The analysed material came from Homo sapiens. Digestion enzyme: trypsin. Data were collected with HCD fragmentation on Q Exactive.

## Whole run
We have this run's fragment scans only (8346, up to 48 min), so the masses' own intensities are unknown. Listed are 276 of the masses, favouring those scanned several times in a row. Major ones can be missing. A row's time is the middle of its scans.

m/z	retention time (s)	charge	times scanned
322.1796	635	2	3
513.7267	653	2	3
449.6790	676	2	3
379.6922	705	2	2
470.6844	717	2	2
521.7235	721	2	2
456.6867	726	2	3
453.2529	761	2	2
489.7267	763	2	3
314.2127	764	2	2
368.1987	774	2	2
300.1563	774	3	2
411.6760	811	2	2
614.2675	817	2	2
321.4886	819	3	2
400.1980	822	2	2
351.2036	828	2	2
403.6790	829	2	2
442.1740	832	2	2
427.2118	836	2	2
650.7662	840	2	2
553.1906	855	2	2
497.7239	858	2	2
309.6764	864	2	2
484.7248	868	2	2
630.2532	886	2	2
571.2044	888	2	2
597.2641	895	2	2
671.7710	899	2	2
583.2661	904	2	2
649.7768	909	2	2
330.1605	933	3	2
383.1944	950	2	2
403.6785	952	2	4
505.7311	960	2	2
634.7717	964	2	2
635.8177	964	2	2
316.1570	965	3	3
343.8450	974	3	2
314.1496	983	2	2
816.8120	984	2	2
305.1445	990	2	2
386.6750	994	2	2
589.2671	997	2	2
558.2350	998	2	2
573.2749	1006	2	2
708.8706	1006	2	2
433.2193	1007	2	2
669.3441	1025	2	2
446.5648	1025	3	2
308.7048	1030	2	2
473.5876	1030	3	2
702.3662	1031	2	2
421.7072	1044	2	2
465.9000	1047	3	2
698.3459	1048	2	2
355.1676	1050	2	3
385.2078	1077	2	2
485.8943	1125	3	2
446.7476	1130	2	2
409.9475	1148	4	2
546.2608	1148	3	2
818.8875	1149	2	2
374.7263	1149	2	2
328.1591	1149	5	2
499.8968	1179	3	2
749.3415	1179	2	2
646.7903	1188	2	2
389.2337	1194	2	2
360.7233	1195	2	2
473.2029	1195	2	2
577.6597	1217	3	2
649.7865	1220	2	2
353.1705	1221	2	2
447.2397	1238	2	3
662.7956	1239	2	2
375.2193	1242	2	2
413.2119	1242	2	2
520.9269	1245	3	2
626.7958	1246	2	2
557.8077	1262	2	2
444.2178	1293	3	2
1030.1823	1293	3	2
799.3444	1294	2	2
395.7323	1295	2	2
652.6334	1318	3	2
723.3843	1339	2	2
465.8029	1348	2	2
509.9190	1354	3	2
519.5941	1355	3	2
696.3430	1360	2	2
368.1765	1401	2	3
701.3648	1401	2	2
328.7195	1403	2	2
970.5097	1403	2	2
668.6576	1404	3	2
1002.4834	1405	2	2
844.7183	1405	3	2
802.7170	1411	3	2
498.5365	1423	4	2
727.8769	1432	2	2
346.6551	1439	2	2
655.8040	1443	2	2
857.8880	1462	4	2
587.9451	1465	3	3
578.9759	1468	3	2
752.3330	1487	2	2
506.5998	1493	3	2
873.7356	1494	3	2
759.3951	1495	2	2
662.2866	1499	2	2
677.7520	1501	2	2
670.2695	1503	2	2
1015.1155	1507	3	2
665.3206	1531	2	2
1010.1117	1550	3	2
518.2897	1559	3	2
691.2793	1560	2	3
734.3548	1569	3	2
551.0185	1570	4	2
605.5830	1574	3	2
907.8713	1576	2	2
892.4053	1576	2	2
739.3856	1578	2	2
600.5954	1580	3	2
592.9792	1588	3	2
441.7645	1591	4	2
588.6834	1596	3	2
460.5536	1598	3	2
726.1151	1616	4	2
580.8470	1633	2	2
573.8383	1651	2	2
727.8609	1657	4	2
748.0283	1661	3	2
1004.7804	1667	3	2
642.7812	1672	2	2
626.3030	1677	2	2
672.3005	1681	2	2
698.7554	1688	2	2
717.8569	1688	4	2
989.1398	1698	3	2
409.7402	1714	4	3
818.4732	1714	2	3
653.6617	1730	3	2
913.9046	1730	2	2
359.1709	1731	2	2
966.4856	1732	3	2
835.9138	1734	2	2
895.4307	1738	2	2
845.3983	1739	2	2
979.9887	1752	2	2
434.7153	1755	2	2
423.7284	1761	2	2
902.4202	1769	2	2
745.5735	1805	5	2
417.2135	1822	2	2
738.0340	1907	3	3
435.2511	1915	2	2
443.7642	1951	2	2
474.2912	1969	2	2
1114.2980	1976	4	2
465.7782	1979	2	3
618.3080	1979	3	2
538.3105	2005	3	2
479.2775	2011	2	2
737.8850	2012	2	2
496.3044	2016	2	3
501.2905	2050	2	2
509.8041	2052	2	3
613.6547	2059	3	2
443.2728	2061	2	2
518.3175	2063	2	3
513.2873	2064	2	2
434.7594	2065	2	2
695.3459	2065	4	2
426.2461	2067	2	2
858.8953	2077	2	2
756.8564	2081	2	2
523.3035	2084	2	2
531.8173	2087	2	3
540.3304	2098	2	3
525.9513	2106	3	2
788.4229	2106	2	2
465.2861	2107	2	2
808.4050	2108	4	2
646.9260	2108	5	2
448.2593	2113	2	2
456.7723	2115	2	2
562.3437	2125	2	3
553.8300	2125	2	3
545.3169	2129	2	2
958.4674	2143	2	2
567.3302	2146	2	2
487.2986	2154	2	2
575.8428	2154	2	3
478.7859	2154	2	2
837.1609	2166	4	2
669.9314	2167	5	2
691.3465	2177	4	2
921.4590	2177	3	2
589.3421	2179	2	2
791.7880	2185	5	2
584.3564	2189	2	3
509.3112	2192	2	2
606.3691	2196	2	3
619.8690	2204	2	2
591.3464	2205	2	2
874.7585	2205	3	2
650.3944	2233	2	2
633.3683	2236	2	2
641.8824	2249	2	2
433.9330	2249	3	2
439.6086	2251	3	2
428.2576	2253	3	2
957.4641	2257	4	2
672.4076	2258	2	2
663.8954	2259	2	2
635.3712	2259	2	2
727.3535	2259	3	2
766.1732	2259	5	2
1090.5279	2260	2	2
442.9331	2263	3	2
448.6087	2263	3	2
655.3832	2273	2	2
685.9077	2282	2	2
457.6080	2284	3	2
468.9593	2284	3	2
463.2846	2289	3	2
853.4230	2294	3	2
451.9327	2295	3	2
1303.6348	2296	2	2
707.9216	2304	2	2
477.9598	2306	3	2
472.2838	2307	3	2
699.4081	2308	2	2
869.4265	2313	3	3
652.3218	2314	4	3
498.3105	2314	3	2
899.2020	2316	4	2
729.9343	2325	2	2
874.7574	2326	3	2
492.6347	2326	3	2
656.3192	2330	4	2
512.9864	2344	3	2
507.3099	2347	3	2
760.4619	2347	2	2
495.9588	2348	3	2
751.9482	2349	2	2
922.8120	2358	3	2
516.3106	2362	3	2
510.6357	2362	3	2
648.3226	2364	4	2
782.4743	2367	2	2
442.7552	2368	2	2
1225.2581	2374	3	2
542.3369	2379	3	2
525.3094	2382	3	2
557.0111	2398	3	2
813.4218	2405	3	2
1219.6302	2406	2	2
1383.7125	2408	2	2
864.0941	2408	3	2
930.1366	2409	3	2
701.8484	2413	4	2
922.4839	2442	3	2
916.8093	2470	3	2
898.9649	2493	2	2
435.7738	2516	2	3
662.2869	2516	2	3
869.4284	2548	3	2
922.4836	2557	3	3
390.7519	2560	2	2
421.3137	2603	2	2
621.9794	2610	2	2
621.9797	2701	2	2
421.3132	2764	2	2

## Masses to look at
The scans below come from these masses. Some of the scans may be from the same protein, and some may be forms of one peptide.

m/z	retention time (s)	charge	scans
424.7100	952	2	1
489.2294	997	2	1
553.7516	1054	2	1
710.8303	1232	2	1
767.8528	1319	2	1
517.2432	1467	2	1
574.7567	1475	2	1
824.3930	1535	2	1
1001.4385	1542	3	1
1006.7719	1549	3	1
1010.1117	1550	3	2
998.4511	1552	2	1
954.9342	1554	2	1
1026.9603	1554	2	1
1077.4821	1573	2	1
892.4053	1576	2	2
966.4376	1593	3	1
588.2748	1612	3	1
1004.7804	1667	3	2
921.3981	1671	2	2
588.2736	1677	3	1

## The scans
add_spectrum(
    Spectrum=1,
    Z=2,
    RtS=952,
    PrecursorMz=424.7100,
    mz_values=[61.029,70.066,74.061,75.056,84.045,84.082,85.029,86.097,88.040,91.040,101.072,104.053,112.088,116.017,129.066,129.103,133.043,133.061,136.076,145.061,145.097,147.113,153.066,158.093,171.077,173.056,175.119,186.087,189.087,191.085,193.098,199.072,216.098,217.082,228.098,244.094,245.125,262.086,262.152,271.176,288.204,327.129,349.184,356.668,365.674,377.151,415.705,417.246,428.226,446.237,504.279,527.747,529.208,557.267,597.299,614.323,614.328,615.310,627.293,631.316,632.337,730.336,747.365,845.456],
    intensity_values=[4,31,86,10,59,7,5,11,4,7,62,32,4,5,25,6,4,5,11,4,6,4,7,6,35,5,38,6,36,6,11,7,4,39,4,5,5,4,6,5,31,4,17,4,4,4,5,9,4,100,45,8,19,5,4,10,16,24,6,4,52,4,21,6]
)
Best candidate: TDQSEIR (prob. 99%)
Fragment assignments: y1 +R 175.119, y2 +I 288.204, y3 +E 417.246, y4 +S 504.279, y5 +Q 632.337, y6 +D 747.365, b2 +TD 217.082, y1-17 158.093, y2-17 271.176, y5-18 614.328, y5-17 615.310, y6-17 730.336, y6-17^2+ 365.674, b2-18 199.072, b3-18 327.129, a1 74.061, a2 189.087, precursor-18^2+ 415.705, internal-QS 216.098, internal-DQ 244.094, Imm-E-18 84.045, Imm-L/I 86.097, Imm-D 88.040, Imm-Q 101.072, Imm-R-17 112.088

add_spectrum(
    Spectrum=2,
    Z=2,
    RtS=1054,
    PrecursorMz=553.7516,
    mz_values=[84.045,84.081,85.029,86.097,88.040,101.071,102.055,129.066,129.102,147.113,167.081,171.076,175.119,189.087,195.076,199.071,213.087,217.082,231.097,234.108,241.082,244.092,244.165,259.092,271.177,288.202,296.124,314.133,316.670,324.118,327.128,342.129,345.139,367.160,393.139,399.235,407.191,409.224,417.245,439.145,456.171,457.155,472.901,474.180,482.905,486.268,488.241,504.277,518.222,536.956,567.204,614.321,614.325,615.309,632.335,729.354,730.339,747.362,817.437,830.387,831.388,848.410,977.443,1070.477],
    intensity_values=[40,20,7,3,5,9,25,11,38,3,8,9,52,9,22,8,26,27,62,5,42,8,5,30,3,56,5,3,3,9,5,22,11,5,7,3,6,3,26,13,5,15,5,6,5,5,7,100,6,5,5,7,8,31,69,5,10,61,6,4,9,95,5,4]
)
Against scan 1, the neutral mass is about 258.08 Da heavier. The peaks in common include scan 1's y1, y2, y3, y4, y5 and y6.
Best candidate: EETDQSEIR (prob. 99%)
Fragment assignments: y1 +R 175.119, y2 +I 288.202, y3 +E 417.245, y4 +S 504.277, y5 +Q 632.335, y5^2+ 316.670, y6 +D 747.362, y7 +T 848.410, y8 +E 977.443, b2 +EE 259.092, y2-17 271.177, y3-18 399.235, y4-18 486.268, y5-18 614.325, y5-17 615.309, y6-18 729.354, y6-17 730.339, y7-17 831.388, b2-18 241.082, b3-18 342.129, b4-18 457.155, a1 102.055, a2 231.097, internal-TD-28 189.087, internal-TD-18 199.071, internal-TD 217.082, internal-DQ 244.092, internal-TDQ-18 327.128, internal-TDQ 345.139, internal-ETDQ 474.180, Imm-E-18 84.045, Imm-L/I 86.097, Imm-D 88.040, Imm-Q 101.071

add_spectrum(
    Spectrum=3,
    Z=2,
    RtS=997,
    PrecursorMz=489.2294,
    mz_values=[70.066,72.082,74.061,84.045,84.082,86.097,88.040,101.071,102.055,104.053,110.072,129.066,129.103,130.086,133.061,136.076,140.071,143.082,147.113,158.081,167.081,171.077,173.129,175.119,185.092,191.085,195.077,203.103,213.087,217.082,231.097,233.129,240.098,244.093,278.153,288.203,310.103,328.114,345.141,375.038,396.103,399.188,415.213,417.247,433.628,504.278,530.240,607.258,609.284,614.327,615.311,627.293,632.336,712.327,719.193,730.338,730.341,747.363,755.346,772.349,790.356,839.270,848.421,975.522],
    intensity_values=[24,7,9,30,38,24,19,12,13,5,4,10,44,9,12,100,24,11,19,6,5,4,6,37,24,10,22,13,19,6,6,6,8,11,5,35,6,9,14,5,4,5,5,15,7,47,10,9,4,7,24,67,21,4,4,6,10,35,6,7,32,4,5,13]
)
Relative to scan 1, the neutral mass is about 129.04 Da heavier. Recurring here: scan 1's y1, y2, y3, y4, y5 and y6.
Best candidate: ETDQSEIR (prob. 99%)
Fragment assignments: y1 +R 175.119, y2 +I 288.203, y3 +E 417.247, y4 +S 504.278, y5 +Q 632.336, y6 +D 747.363, b2 +ET 231.097, y5-18 614.327, y5-17 615.311, y6-17 730.338, b2-18 213.087, b3-18 328.114, a1 102.055, a2 203.103, internal-TDQ 345.141, Imm-T 74.061, Imm-E-18 84.045, Imm-L/I 86.097, Imm-D 88.040, Imm-Q 101.071

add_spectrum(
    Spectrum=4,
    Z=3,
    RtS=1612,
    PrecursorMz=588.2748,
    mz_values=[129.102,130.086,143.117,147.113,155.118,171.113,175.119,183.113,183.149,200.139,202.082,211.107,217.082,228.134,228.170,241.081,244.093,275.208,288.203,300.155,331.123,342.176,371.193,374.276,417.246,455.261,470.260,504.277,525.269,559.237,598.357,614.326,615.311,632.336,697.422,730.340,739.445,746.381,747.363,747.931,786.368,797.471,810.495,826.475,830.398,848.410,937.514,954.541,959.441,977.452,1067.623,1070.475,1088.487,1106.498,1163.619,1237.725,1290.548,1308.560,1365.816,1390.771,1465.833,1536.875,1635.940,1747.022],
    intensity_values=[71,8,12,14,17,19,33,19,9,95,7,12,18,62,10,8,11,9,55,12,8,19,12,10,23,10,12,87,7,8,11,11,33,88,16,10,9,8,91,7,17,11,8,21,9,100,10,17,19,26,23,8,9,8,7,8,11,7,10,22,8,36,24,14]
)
Compared with scan 2, the neutral mass is about 656.31 Da heavier. The peaks in common include scan 2's y1, y2, y3, y4, y5, y6, y7 and y8.
Best candidate: NLNLSN(deam)EETDQSEIR (prob. 95%)
Fragment assignments: y1 +R 175.119, y2 +I 288.203, y3 +E 417.246, y4 +S 504.277, y5 +Q 632.336, y6 +D 747.363, y7 +T 848.410, y8 +E 977.452, y9 +E 1106.498, y11 +SN(deam) 1308.560, b2 +NL 228.134, b3 +N 342.176, b4 +L 455.261, b7 +SN(deam)E 786.368, y5-18 614.326, y5-17 615.311, y6-17 730.340, y7-18 830.398, y8-18 959.441, y9-18 1088.487, y11-18 1290.548, b2-17 211.107, b5-17 525.269, a2 200.139, internal-TD 217.082, internal-DQ 244.093, internal-DQS 331.123

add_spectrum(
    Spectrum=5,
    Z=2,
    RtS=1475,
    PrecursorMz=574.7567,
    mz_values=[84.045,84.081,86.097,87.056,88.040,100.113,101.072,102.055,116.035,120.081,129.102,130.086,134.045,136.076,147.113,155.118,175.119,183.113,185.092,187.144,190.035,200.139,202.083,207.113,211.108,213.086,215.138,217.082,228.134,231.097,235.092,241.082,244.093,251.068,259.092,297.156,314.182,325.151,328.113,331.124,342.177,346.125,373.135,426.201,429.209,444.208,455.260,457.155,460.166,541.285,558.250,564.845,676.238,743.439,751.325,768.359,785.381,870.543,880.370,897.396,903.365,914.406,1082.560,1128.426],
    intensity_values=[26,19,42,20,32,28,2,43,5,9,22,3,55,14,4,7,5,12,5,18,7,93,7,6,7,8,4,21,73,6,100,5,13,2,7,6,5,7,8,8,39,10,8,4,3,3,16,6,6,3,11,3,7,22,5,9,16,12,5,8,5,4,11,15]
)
Relative to scan 4, this peptide measures about 614.30 Da lighter. Shared peaks include scan 4's b2, b3 and b4.
Best candidate: NLNLSNEETD (prob. 99%)
Fragment assignments: y1 +D 134.045, y2 +T 235.092, b2 +NL 228.134, b3 +N 342.177, b4 +L 455.260, b7 +SNE 785.381, y1-18 116.035, y2-18 217.082, y3-18 346.125, y6-18 676.238, y8-18 903.365, b2-17 211.108, b3-17 325.151, b8-17 897.396, a1 87.056, a2 200.139, a3 314.182, internal-SN 202.083, internal-ET-18 213.086, internal-ET 231.097, internal-EE-18 241.082, internal-NE 244.093, internal-EE 259.092, internal-SNE 331.124, internal-NEE 373.135, internal-NLSN 429.209, internal-LSNE 444.208, internal-SNEE 460.166, Imm-E-18 84.045, Imm-L/I 86.097, Imm-D 88.040, Imm-E 102.055

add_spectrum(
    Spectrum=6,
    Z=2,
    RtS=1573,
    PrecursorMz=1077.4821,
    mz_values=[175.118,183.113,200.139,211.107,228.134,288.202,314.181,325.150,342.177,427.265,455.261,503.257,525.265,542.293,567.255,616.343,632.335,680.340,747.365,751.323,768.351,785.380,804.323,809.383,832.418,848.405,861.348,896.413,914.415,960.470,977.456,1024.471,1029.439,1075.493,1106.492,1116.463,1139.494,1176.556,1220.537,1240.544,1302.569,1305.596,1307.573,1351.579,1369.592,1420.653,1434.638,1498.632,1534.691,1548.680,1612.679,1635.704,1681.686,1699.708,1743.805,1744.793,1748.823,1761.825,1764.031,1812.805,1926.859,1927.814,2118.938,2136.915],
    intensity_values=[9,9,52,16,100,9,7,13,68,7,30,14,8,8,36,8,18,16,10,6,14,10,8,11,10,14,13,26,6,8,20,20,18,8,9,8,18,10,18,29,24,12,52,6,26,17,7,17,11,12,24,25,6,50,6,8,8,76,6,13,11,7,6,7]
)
Relative to scan 5, this peptide measures about 1005.45 Da heavier. Shared peaks include scan 5's b2, b3, b4 and b7. Moved by the same mass: scan 5's y1 to 1139.494 (y10 here), y2 to 1240.544 (y11 here).
Best candidate: NLNLSNEETDQSEIRM(ox)SGT (prob. 99%)
Fragment assignments: y5 567.255, y6 +I 680.340, y7 +E 809.383, y8 +S 896.413, y9 +Q 1024.471, y10 +D 1139.494, y11 +T 1240.544, y12 +E 1369.592, y13 +E 1498.632, y14 +N 1612.679, y15 +S 1699.708, y16 +L 1812.805, b2 +NL 228.134, b3 +N 342.177, b4 +L 455.261, b5 +S 542.293, b7 +NE 785.380, b8 +E 914.415, b15 1743.805, y5-64 503.257, y6-64 616.343, y8-64 832.418, y9-64 960.470, y10-64 1075.493, y11-64 1176.556, y12-64 1305.596, y12-18 1351.579, y13-64 1434.638, y14-64 1548.680, y15-64 1635.704, y15-18 1681.686, b2-17 211.107, b3-17 325.150, b5-17 525.265, b7-17 768.351, a2 200.139, a3 314.181, a4 427.265

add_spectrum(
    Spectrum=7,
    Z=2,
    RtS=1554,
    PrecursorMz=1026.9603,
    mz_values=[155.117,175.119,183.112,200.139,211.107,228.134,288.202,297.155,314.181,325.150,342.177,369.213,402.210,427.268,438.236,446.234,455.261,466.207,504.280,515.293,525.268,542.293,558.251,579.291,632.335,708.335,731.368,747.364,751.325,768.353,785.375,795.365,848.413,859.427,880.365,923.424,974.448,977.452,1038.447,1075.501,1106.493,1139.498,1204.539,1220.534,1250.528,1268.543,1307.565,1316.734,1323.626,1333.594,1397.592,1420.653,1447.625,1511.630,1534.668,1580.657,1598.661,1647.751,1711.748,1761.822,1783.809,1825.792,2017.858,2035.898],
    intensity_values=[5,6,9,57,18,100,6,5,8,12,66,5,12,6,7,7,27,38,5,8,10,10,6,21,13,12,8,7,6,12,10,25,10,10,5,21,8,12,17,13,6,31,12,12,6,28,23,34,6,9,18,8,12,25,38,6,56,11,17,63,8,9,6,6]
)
Relative to scan 6, this peptide measures about 101.04 Da lighter. Recurring here: that scan's b2, b3, b4, b5 and b7. Moved by the same mass: scan 6's y5 to 466.207 (y4 here), y6 to 579.291 (y5 here), y7 to 708.335 (y6 here), y8 to 795.365 (y7 here), y9 to 923.424 (y8 here).
Best candidate: NLNLSNEETDQSEIRM(ox)SG (prob. 99%)
Fragment assignments: y4 466.207, y5 +I 579.291, y6 +E 708.335, y7 +S 795.365, y8 +Q 923.424, y9 +D 1038.447, y10 +T 1139.498, y11 +E 1268.543, y12 +E 1397.592, y13 +N 1511.630, y14 +S 1598.661, y15 +L 1711.748, y16 +N 1825.792, b2 +NL 228.134, b3 +N 342.177, b4 +L 455.261, b5 +S 542.293, b7 +NE 785.375, y4-64 402.210, y5-64 515.293, y7-64 731.368, y8-64 859.427, y9-64 974.448, y10-64 1075.501, y11-64 1204.539, y11-18 1250.528, y12-64 1333.594, y13-64 1447.625, y14-64 1534.668, y14-18 1580.657, y15-64 1647.751, b2-17 211.107, b3-17 325.150, b4-17 438.236, b5-17 525.268, b7-17 768.353, a2 200.139, a3 314.181, a4 427.268

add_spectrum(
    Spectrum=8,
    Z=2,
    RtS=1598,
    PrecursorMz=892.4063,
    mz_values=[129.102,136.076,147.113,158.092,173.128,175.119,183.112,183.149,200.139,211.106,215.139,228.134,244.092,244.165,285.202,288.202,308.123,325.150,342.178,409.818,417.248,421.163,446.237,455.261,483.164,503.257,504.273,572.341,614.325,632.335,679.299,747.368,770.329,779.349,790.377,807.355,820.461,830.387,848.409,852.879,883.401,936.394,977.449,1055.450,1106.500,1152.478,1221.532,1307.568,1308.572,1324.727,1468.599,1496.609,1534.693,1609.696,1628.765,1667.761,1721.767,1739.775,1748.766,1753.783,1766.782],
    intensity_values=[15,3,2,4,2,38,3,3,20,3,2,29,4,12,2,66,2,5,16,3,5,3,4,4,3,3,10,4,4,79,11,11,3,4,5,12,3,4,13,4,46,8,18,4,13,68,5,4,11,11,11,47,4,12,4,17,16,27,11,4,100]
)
Relative to scan 4, the neutral mass is about 21.00 Da heavier. The peaks in common include scan 4's y1, y2, y3, y4, y5, y6, y7 and y8. Shifted by that mass: that scan's b7 to 807.355.
Best candidate: NLNLSNEETDQSEIR with a sodium ion in place of a proton (+21.982 Da); the site is not settled (prob. 90%)
Fragment assignments: y1 +R 175.119, y2 +I 288.202, y3 +E 417.248, y4 +S 504.273, y5 +Q 632.335, y6 +D 747.368, y7 +T 848.409, y8 +E 977.449, b2 +NL 228.134, b3 +N 342.178, b4 +L 455.261, b7 +SNE(na) 807.355, b8 +E 936.394, b10 +TD 1152.478, b13 +QSE 1496.609, b14 +I 1609.696, y1-17 158.092, y5-18 614.325, y13-17^2+ 770.329, b2-17 211.106, b3-17 325.150, a2 200.139, precursor-18^2+ 883.401, internal-DQ 244.092

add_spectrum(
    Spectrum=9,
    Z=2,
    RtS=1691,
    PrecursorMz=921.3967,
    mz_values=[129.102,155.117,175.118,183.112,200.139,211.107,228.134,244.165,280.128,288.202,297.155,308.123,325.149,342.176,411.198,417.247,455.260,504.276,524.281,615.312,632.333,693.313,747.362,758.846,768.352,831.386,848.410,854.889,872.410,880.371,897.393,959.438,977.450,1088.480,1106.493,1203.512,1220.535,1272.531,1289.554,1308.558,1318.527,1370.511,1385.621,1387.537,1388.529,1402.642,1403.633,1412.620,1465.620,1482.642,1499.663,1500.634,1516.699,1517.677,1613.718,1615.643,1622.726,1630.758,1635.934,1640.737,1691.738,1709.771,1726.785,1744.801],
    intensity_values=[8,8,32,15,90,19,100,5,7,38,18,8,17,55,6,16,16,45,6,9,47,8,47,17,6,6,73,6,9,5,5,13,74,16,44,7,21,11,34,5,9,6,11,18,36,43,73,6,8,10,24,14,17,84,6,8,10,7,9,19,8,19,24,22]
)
Against scan 8, this peptide measures about 57.98 Da heavier. The peaks in common include that scan's y1, y2, y3, y4, y5, y6, y7 and y8.
Best candidate: NLNLS(ph)NEETDQSEIR (prob. 99%)
Fragment assignments: y1 +R 175.118, y2 +I 288.202, y3 +E 417.247, y4 +S 504.276, y5 +Q 632.333, y6 +D 747.362, y7 +T 848.410, y8 +E 977.450, y9 +E 1106.493, y10 +N 1220.535, y11 +S(ph) 1387.537, b2 +NL 228.134, b3 +N 342.176, b4 +L 455.260, y5-17 615.312, y7-17 831.386, y8-18 959.438, y9-18 1088.480, y10-17 1203.512, y11-98 1289.554, y11-17 1370.511, y12-98 1402.642, y13-98^2+ 758.846, b2-17 211.107, b3-17 325.149, b5-98 524.281, a2 200.139, precursor-98^2+ 872.410

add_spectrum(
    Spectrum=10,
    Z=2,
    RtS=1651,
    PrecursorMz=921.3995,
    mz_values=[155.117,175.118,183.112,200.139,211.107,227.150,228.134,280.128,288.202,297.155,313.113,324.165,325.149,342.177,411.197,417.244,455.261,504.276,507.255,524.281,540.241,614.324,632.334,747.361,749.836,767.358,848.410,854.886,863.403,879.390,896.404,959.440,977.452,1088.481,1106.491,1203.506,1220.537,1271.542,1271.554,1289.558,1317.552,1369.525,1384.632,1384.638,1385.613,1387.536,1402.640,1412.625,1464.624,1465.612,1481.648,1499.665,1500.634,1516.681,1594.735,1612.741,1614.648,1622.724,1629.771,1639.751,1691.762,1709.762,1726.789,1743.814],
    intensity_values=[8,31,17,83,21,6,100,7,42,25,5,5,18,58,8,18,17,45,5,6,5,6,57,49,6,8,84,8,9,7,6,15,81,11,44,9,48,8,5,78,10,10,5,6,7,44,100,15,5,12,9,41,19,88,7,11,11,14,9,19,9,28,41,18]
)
The same precursor as scan 9. Shared peaks include scan 9's y4, y5, y6, y7, y8, y9, y10 and y11.
Best candidate: NLNLS(ph)NEETDQSEIR (prob. 99%)
Fragment assignments: y1 +R 175.118, y2 +I 288.202, y3 +E 417.244, y4 +S 504.276, y5 +Q 632.334, y6 +D 747.361, y7 +T 848.410, y8 +E 977.452, y9 +E 1106.491, y10 +N 1220.537, y11 +S(ph) 1387.536, y13 +NL 1614.648, b2 +NL 228.134, b3 +N 342.177, b4 +L 455.261, y5-18 614.324, y8-18 959.440, y9-18 1088.481, y10-17 1203.506, y11-98 1289.558, y11-18 1369.525, y12-98 1402.640, y13-98 1516.681, y14-98 1629.771, b2-17 211.107, b3-18 324.165, b3-17 325.149, b5-98 524.281, b8-98 896.404, a2 200.139

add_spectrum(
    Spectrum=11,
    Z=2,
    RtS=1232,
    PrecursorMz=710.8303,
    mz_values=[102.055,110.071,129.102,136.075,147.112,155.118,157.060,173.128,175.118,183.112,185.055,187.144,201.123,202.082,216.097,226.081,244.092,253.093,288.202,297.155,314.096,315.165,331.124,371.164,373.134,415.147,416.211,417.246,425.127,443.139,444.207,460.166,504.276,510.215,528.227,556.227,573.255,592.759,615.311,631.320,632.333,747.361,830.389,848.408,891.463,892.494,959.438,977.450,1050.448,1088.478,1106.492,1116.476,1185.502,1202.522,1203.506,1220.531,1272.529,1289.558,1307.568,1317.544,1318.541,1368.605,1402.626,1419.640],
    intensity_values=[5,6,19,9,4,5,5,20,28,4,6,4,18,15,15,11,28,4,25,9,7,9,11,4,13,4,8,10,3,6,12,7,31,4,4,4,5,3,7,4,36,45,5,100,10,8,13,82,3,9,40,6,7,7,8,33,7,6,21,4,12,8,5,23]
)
Against scan 2, the neutral mass is about 314.16 Da heavier. Shared peaks include scan 2's y1, y2, y3, y4, y5, y6, y7 and y8. Shifted by that mass: scan 2's b2 to 573.255 (b5 here).
Best candidate: LSNEETDQSEIR (prob. 99%)
Fragment assignments: y1 +R 175.118, y2 +I 288.202, y3 +E 417.246, y4 +S 504.276, y5 +Q 632.333, y6 +D 747.361, y7 +T 848.408, y8 +E 977.450, y9 +E 1106.492, y10 +N 1220.531, y11 +S 1307.568, b2 +LS 201.123, b3 +N 315.165, b4 +E 444.207, b5 +E 573.255, y5-17 615.311, y8-18 959.438, y9-18 1088.478, y10-18 1202.522, y10-17 1203.506, y11-18 1289.558, b2-18 183.112, b3-18 297.155, b5-17 556.227, a2 173.128, a4 416.211, internal-SN 202.082, internal-QS 216.097, internal-NE-18 226.081, internal-NE 244.092, internal-SNE 331.124, internal-NEE 373.134, internal-SNEE 460.166, Imm-E 102.055

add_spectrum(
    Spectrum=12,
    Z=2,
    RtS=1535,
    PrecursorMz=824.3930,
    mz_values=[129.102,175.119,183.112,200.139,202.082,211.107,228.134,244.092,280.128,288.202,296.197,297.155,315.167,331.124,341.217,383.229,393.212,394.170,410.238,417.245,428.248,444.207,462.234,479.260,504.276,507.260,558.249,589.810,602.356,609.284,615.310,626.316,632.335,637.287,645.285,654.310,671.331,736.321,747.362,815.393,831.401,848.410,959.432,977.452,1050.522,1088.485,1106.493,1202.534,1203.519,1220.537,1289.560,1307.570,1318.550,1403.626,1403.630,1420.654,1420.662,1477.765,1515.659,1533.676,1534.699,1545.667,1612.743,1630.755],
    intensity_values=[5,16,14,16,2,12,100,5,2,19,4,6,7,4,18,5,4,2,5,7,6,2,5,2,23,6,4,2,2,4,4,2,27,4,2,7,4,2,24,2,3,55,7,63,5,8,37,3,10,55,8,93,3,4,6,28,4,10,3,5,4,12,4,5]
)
Compared with scan 11, the neutral mass is about 227.13 Da heavier. Recurring here: scan 11's y4, y5, y6, y7, y8, y9, y10 and y11. Shifted by that mass: that scan's b2 to 428.248 (b4 here), b4 to 671.331 (b6 here).
Best candidate: LNLSNEETDQSEIR (prob. 99%)
Fragment assignments: y1 +R 175.119, y2 +I 288.202, y3 +E 417.245, y4 +S 504.276, y5 +Q 632.335, y6 +D 747.362, y7 +T 848.410, y8 +E 977.452, y9 +E 1106.493, y10 +N 1220.537, y11 +S 1307.570, y12 +L 1420.654, y13 +N 1534.699, b2 +LN 228.134, b3 +L 341.217, b4 +S 428.248, b6 +NE 671.331, y5-17 615.310, y9-18 1088.485, y10-18 1202.534, y10-17 1203.519, y11-18 1289.560, y11-18^2+ 645.285, y12-17 1403.630, b2-17 211.107, b4-18 410.238, b6-17 654.310, a2 200.139, precursor-18^2+ 815.393, internal-SN 202.082, internal-NE 244.092, internal-NLS-18 297.155, internal-NLS 315.167, internal-SNE 331.124, internal-LSNE 444.207

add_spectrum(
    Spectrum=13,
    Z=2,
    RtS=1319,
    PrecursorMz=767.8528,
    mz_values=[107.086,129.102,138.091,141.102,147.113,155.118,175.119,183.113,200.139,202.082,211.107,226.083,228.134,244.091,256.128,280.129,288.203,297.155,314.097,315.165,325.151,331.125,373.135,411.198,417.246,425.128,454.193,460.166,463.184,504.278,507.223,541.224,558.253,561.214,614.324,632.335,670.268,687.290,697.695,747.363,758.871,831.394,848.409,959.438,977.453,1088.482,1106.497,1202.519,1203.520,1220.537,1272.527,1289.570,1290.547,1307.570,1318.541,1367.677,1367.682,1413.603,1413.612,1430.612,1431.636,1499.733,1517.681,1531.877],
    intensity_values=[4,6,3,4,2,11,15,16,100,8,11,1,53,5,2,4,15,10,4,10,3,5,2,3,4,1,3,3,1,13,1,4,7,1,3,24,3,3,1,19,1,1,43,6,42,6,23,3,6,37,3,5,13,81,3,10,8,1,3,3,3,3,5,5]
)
Compared with scan 12, this peptide measures about 113.08 Da lighter. The peaks in common include scan 12's y4, y5, y6, y7, y8, y9, y10 and y11. Shifted by that mass: that scan's b3 to 228.134 (b2 here), b4 to 315.165 (b3 here), b6 to 558.253 (b5 here).
Best candidate: NLSNEETDQSEIR (prob. 99%)
Fragment assignments: y1 +R 175.119, y2 +I 288.203, y3 +E 417.246, y4 +S 504.278, y5 +Q 632.335, y6 +D 747.363, y7 +T 848.409, y8 +E 977.453, y9 +E 1106.497, y10 +N 1220.537, y11 +S 1307.570, b2 +NL 228.134, b3 +S 315.165, b5 +NE 558.253, b6 +E 687.290, y5-18 614.324, y8-18 959.438, y9-18 1088.482, y10-18 1202.519, y10-17 1203.520, y11-18 1289.570, y11-17 1290.547, b2-17 211.107, b3-18 297.155, b4-18 411.198, b5-17 541.224, b6-17 670.268, a2 200.139, internal-SN 202.082, internal-NE-18 226.083, internal-NE 244.091, internal-SNE 331.125, internal-NEE 373.135, internal-SNEE 460.166

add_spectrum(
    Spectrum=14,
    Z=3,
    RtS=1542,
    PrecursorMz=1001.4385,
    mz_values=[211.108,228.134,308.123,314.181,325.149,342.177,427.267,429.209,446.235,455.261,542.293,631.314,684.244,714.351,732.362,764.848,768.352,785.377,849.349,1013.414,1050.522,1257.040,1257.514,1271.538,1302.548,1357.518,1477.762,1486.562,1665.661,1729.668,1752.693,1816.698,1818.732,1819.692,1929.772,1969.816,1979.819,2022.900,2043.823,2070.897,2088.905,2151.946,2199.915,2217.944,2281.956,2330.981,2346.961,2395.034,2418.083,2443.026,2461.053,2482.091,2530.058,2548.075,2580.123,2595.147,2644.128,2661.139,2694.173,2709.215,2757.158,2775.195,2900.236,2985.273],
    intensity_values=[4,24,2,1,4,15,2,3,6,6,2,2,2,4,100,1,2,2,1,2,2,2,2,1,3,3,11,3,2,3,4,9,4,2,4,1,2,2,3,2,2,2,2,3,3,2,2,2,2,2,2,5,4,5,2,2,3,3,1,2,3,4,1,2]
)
Best candidate: NLNLSNEETDQSEIRMSGTC(triox)TGQPSSR (prob. 35%); other (prob. 65%)
Fragment assignments: y4 446.235, y6 +GQ 631.314, y7 +T 732.362, y14^2+ 764.848, y19 2088.905, y20 +E 2217.944, y21 +E 2346.961, y22 +N 2461.053, y23 +S 2548.075, y24 +L 2661.139, y25 +N 2775.195, b2 +NL 228.134, b3 +N 342.177, b4 +L 455.261, b5 +S 542.293, b7 +NE 785.377, y4-17 429.209, y7-18 714.351, y18-18 1969.816, y19-18 2070.897, y20-18 2199.915, y22-18 2443.026, y23-18 2530.058, y24-17 2644.128, y25-18 2757.158, b2-17 211.108, b3-17 325.149, b7-17 768.352, a3 314.181, a4 427.267

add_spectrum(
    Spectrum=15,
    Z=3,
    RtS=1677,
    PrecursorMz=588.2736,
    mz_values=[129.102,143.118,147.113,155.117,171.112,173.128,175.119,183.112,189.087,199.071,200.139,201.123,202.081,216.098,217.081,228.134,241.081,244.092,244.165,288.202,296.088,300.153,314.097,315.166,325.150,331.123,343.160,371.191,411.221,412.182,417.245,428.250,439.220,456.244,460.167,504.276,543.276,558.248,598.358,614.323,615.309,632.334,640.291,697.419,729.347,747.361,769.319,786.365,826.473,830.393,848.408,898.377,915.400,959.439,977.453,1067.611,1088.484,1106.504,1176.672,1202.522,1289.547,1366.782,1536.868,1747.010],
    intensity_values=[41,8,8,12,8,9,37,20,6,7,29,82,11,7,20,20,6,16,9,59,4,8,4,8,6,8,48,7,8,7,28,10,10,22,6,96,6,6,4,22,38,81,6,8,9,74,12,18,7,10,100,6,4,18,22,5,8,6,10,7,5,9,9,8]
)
Same precursor as scan 4. A modification may sit on another residue here, which would move the fragments between the two sites. Shared peaks include scan 4's y2, y3, y4, y5, y6, y7, y8 and y9.
Best candidate: NLN(deam)LSNEETDQSEIR (prob. 98%)
Fragment assignments: y1 +R 175.119, y2 +I 288.202, y3 +E 417.245, y4 +S 504.276, y5 +Q 632.334, y6 +D 747.361, y7 +T 848.408, y8 +E 977.453, y9 +E 1106.504, b2 +NL 228.134, b3 +N(deam) 343.160, b4 +L 456.244, b5 +S 543.276, b7 +NE 786.365, b8 +E 915.400, y5-18 614.323, y5-17 615.309, y6-18 729.347, y7-18 830.393, y8-18 959.439, y9-18 1088.484, y10-18 1202.522, y11-18 1289.547, b3-18 325.150, b4-17 439.220, b6-17 640.291, b8-17 898.377, a2 200.139, a3 315.166, a4 428.250, internal-LS-28 173.128, internal-LS-18 183.112, internal-TD-28 189.087, internal-TD-18 199.071, internal-LS 201.123, internal-SN 202.081, internal-QS 216.098, internal-TD 217.081, internal-NE 244.092, internal-SNE 331.123, internal-SNEE 460.167

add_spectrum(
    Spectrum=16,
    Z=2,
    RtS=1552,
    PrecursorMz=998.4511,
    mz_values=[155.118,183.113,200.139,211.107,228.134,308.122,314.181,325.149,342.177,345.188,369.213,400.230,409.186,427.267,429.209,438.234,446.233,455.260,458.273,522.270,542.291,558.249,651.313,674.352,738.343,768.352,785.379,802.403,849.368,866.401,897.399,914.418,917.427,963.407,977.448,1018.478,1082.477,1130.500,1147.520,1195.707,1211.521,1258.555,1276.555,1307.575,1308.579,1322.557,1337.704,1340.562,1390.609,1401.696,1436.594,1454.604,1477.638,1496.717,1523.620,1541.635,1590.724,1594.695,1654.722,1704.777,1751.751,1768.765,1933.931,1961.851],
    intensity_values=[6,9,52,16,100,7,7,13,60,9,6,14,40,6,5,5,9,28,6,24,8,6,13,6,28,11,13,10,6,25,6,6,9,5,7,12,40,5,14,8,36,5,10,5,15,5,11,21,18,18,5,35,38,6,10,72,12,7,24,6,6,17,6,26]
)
Compared with scan 7, this peptide measures about 57.02 Da lighter. Recurring here: that scan's b2, b3, b4, b5 and b7. Shifted by that mass: that scan's y4 to 409.186 (y3 here), y5 to 522.270 (y4 here), y6 to 651.313 (y5 here), y7 to 738.343 (y6 here), y8 to 866.401 (y7 here).
Best candidate: NLNLSNEETDQSEIRM(ox)S (prob. 99%)
Fragment assignments: y3 +RM(ox)S 409.186, y4 +I 522.270, y5 +E 651.313, y6 +S 738.343, y7 +Q 866.401, y9 +TD 1082.477, y10 +E 1211.521, y11 +E 1340.562, y12 +N 1454.604, y13 +S 1541.635, y14 +L 1654.722, y15 +N 1768.765, b2 +NL 228.134, b3 +N 342.177, b4 +L 455.260, b5 +S 542.291, b7 +NE 785.379, b8 +E 914.418, b10 +TD 1130.500, b11 +Q 1258.555, y3-64 345.188, y4-64 458.273, y7-64 802.403, y7-17 849.368, y8-64 917.427, y9-64 1018.478, y10-64 1147.520, y11-18 1322.557, y12-64 1390.609, y12-18 1436.594, y13-64 1477.638, y13-18 1523.620, y14-64 1590.724, y15-17 1751.751, b2-17 211.107, b3-17 325.149, b4-17 438.234, b7-17 768.352, b8-17 897.399, a2 200.139, a3 314.181, a4 427.267, internal-NLSN 429.209

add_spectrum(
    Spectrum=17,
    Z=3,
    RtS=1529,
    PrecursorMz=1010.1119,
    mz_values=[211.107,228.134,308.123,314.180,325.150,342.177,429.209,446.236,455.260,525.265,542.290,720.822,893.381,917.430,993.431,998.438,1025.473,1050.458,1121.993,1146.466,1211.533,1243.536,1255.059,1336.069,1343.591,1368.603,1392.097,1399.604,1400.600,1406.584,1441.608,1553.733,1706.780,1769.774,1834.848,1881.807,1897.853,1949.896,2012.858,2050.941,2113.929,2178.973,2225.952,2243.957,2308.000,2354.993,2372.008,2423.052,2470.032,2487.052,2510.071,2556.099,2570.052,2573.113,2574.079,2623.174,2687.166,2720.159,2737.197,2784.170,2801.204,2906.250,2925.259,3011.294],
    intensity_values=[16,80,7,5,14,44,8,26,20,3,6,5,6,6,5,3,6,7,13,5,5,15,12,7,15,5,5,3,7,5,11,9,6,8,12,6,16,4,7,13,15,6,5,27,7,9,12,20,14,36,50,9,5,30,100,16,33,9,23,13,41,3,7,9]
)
Best candidate: NLNLSNEETDQSEIRM(ox)SGTC(cam)TGQPSSR picked at isotope +1 (prob. 85%); other (prob. 15%)
Fragment assignments: y4 446.236, y9 993.431, y10 +G 1050.458, y13^2+ +RM(ox)S 720.822, y14 +I 1553.733, y16 +SE 1769.774, y17 +Q 1897.853, y18 +D 2012.858, y19 +T 2113.929, y20^2+ +E 1121.993, y21 +E 2372.008, y22^2+ +N 1243.536, y23 +S 2573.113, y24^2+ +L 1343.591, y25^2+ +N 1400.600, b2 +NL 228.134, b3 +N 342.177, b4 +L 455.260, b5 +S 542.290, y4-17 429.209, y20-64 2178.973, y20-17 2225.952, y21-64 2308.000, y21-17 2354.993, y22-64^2+ 1211.533, y23-17 2556.099, y25-64^2+ 1368.603, y25-17^2+ 1392.097, b2-17 211.107, b3-17 325.150, b5-17 525.265, b9-17 998.438, a3 314.180

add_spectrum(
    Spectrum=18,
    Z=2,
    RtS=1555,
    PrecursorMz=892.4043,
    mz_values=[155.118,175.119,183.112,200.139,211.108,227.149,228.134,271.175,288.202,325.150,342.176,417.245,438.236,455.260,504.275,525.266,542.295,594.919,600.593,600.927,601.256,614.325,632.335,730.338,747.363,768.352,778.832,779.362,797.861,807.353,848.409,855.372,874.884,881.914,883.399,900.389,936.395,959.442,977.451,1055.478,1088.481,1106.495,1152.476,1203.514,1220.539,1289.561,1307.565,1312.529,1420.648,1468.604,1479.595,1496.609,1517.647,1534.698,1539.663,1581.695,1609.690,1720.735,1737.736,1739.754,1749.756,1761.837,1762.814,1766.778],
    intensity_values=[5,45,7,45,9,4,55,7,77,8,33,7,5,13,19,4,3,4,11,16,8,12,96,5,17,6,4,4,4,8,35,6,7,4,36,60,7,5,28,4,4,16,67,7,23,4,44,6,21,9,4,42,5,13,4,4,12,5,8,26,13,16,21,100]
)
Same precursor as scan 8. The peaks in common include that scan's y1, y2, y3, y4, y5, y6, y7 and y8.
Best candidate: NLNLSNEETDQSEIR + a sodium ion in place of a proton (+21.982 Da) (site open) (prob. 90%)
Fragment assignments: y1 +R 175.119, y2 +I 288.202, y3 +E 417.245, y4 +S 504.275, y5 +Q 632.335, y6 +D 747.363, y7 +T 848.409, y8 +E 977.451, b2 +NL 228.134, b3 +N 342.176, b4 +L 455.260, b5 +S 542.295, b7 +NE(na) 807.353, b8 +E 936.395, b10 +TD 1152.476, b13 +QSE 1496.609, b14 +I 1609.690, y2-17 271.175, y5-18 614.325, y6-17 730.338, y8-18 959.442, y11-17 1312.529, y13-17 1539.663, b2-17 211.108, b3-17 325.150, b4-17 438.236, b5-17 525.266, a2 200.139, a7 779.362, a13 1468.604, a14 1581.695, precursor-18^2+ 883.399

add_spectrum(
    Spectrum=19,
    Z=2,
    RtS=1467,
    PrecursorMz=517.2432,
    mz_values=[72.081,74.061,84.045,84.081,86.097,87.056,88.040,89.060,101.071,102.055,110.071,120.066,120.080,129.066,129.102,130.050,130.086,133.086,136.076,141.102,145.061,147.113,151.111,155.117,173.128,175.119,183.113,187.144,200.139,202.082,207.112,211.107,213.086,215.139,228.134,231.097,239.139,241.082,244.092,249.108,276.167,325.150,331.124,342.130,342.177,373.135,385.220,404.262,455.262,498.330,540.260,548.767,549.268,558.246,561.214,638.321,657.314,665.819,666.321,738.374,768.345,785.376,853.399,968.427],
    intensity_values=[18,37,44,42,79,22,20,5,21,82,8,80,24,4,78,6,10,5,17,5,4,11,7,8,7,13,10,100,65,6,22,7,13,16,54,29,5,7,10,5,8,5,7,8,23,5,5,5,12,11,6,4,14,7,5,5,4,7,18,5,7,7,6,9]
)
Relative to scan 5, the neutral mass is about 115.03 Da lighter. The peaks in common include scan 5's b2, b3, b4 and b7. Shifted by that mass: that scan's y2 to 120.066 (y1 here).
Best candidate: NLNLSNEET (prob. 99%)
Fragment assignments: y1 +T 120.066, y2 +E 249.108, b2 +NL 228.134, b3 +N 342.177, b4 +L 455.262, b7 +SNE 785.376, y1-18 102.055, y2-18 231.097, y5-18 561.214, b2-17 211.107, b3-17 325.150, b6-18 638.321, b7-17 768.345, a1 87.056, a2 200.139, internal-SN 202.082, internal-NE 244.092, internal-SNE 331.124, internal-NEE 373.135, Imm-T 74.061, Imm-E-18 84.045, Imm-L/I 86.097

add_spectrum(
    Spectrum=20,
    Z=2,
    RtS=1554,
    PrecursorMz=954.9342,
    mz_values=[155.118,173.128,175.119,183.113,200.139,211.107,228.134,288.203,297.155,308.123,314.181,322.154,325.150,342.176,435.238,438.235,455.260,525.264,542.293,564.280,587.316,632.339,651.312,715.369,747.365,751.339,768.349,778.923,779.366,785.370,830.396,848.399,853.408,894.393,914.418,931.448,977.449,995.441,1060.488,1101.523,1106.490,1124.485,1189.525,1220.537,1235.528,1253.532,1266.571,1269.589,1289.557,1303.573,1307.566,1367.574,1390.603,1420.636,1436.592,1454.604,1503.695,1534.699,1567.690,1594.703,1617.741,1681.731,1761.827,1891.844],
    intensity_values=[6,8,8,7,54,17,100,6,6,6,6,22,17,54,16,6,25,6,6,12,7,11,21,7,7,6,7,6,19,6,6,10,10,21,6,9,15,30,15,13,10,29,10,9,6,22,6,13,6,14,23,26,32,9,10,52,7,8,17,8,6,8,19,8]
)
Relative to scan 16, the neutral mass is about 87.03 Da lighter. Shared peaks include that scan's b2, b3, b4, b5, b7 and b8. Moved by the same mass: that scan's y3 to 322.154 (y2 here), y4 to 435.238 (y3 here), y5 to 564.280 (y4 here), y6 to 651.312 (y5 here), y7 to 779.366 (y6 here).
Best candidate: NLNLSNEETDQSEIRM(ox) (prob. 99%)
Fragment assignments: y2 +RM(ox) 322.154, y3 +I 435.238, y4 +E 564.280, y5 +S 651.312, y6 +Q 779.366, y7 +D 894.393, y8 +T 995.441, y9 +E 1124.485, y10 +E 1253.532, y11 +N 1367.574, y12 +S 1454.604, y13 +L 1567.690, y14 +N 1681.731, b2 +NL 228.134, b3 +N 342.176, b4 +L 455.260, b5 +S 542.293, b7 +NE 785.370, b8 +E 914.418, y5-64 587.316, y6-64 715.369, y7-64 830.396, y8-64 931.448, y9-64 1060.488, y10-64 1189.525, y10-18 1235.528, y11-64 1303.573, y12-64 1390.603, y12-18 1436.592, y13-64 1503.695, y14-64 1617.741, b2-17 211.107, b3-17 325.150, b4-17 438.235, b5-17 525.264, b7-17 768.349, a2 200.139, a3 314.181

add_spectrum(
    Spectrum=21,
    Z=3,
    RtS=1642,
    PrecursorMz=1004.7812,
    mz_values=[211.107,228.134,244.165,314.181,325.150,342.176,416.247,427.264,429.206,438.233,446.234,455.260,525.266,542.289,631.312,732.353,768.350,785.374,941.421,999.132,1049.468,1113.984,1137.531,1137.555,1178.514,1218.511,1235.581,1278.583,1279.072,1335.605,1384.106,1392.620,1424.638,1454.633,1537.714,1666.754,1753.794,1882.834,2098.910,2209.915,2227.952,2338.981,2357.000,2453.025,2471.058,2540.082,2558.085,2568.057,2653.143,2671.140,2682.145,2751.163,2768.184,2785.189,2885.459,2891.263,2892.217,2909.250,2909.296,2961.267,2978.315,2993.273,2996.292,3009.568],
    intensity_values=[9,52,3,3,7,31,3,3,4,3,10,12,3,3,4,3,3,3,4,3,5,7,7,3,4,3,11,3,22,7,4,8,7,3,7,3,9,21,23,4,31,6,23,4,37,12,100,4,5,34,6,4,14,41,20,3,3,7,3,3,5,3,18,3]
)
Best candidate: NLNLSNEETDQSEIRMSGTC(cam)TGQPSSR picked at isotope +1 (prob. 90%)
Fragment assignments: y4 446.234, y6 +GQ 631.312, y7 +T 732.353, y13 1424.638, y14 +I 1537.714, y15 +E 1666.754, y16 +S 1753.794, y17^2+ +Q 941.421, y19^2+ +TD 1049.468, y20^2+ +E 1113.984, y21^2+ +E 1178.514, y24^2+ +LSN 1335.605, y25^2+ +N 1392.620, b2 +NL 228.134, b3 +N 342.176, b4 +L 455.260, b5 +S 542.289, b7 +NE 785.374, y4-17 429.206, y20-17 2209.915, y21-17 2338.981, y22-17 2453.025, y23-17 2540.082, y24-17 2653.143, y25-17^2+ 1384.106, b2-17 211.107, b3-17 325.150, b4-17 438.233, b5-17 525.266, b7-17 768.350, a3 314.181, a4 427.264

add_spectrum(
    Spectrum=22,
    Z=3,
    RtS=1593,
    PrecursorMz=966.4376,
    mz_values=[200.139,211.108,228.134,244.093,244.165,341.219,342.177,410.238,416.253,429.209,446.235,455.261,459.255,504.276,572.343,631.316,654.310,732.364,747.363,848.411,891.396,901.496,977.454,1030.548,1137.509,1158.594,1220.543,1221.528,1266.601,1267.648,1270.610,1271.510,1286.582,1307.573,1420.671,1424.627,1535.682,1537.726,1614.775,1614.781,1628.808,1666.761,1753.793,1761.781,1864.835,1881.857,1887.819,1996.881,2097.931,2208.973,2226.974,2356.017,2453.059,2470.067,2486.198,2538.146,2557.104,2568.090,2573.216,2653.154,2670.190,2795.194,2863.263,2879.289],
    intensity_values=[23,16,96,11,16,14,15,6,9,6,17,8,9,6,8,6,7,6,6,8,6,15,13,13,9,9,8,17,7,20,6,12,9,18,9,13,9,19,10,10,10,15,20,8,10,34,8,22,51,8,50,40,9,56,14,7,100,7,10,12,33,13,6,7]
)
Relative to scan 12, the neutral mass is about 1249.52 Da heavier. The peaks in common include that scan's b2 and b3. Shifted by that mass: scan 12's y1 to 1424.627 (y13 here), y2 to 1537.726 (y14 here), y3 to 1666.761 (y15 here), y4 to 1753.793 (y16 here), y5 to 1881.857 (y17 here).
Best candidate: LNLSNEETDQSEIRMSGTC(cam)TGQPSSR (prob. 99%)
Fragment assignments: y4 446.235, y6 +GQ 631.316, y7 +T 732.364, y11 1137.509, y13 +RM 1424.627, y14 +I 1537.726, y15 +E 1666.761, y16 +S 1753.793, y17 +Q 1881.857, y18 +D 1996.881, y19 +T 2097.931, y20 +E 2226.974, y21 +E 2356.017, y22 +N 2470.067, y23 +S 2557.104, y24 +L 2670.190, b2 +LN 228.134, b3 +L 341.219, y4-17 429.209, y17-17 1864.835, y20-18 2208.973, y22-17 2453.059, y24-17 2653.154, b2-17 211.108, b4-18 410.238, b6-17 654.310, b17-17 1887.819, a2 200.139, internal-NE 244.093

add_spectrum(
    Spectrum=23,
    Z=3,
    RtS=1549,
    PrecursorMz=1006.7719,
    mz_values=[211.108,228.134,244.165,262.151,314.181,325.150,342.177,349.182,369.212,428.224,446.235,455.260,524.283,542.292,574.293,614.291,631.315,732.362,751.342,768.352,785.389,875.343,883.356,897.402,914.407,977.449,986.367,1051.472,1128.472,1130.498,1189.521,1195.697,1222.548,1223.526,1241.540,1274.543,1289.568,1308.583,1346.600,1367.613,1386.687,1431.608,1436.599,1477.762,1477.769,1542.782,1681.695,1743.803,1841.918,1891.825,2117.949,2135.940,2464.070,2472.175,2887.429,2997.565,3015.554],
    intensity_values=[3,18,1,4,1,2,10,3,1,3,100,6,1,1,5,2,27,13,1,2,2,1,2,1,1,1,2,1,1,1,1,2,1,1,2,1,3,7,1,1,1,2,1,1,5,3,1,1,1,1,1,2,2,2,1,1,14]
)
Against scan 6, this peptide measures about 864.34 Da heavier. The peaks in common include scan 6's b2, b3, b4, b5 and b15.
Best candidate: NLNLSNEETDQSEIRM(ox)SGTC(triox)TGQPSSR (prob. 90%)
Fragment assignments: y2 +SR 262.151, y3 +S 349.182, y4 +P 446.235, y5 +Q 574.293, y6 +G 631.315, y7 +T 732.362, y8 +C(triox) 883.356, b2 +NL 228.134, b3 +N 342.177, b4 +L 455.260, b5 +S 542.292, b10 1130.498, b15 1743.803, b19 2135.940, y4-18 428.224, y6-17 614.291, b2-17 211.108, b3-17 325.150, b5-18 524.283, b7-17 768.352, b19-18 2117.949, a3 314.181

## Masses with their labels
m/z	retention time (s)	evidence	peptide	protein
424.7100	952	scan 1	TDQSEIR	PALB2
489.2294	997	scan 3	ETDQSEIR	PALB2
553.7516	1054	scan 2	EETDQSEIR	PALB2
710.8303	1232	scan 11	LSNEETDQSEIR	PALB2
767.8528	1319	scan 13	NLSNEETDQSEIR	PALB2
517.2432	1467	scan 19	NLNLSNEET	PALB2
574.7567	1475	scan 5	NLNLSNEETD	PALB2
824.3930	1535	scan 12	LNLSNEETDQSEIR	PALB2
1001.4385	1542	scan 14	NLNLSNEETDQSEIRMSGTC(triox)TGQPSSR (only a guess)	PALB2, if the peptide is right
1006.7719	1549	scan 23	NLNLSNEETDQSEIRM(ox)SGTC(triox)TGQPSSR	PALB2
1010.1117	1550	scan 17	NLNLSNEETDQSEIRM(ox)SGTC(cam)TGQPSSR picked at isotope +1	PALB2
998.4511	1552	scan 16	NLNLSNEETDQSEIRM(ox)S	PALB2
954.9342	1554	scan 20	NLNLSNEETDQSEIRM(ox)	PALB2
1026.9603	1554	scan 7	NLNLSNEETDQSEIRM(ox)SG	PALB2
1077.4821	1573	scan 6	NLNLSNEETDQSEIRM(ox)SGT	PALB2
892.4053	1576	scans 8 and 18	NLNLSNEETDQSEIR plus a sodium ion in place of a proton (+21.982 Da), site not determined	PALB2
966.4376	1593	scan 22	LNLSNEETDQSEIRMSGTC(cam)TGQPSSR	PALB2
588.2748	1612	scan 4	NLNLSN(deam)EETDQSEIR	PALB2
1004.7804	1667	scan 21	NLNLSNEETDQSEIRMSGTC(cam)TGQPSSR picked at isotope +1	PALB2
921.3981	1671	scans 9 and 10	NLNLS(ph)NEETDQSEIR	PALB2
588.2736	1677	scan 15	NLN(deam)LSNEETDQSEIR	PALB2

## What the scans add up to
- Scans 1, 2, 3, 4, 5, 6, 7, 8, 9, 10, 11, 12, 13, 15, 16, 17, 18, 19, 20, 21, 22 and 23: 15 peptides of Partner and localizer of BRCA2 (PALB2, Q86YC2). These scans cover residues 450-476 of its 1186 residues. Scan 14 may belong here too.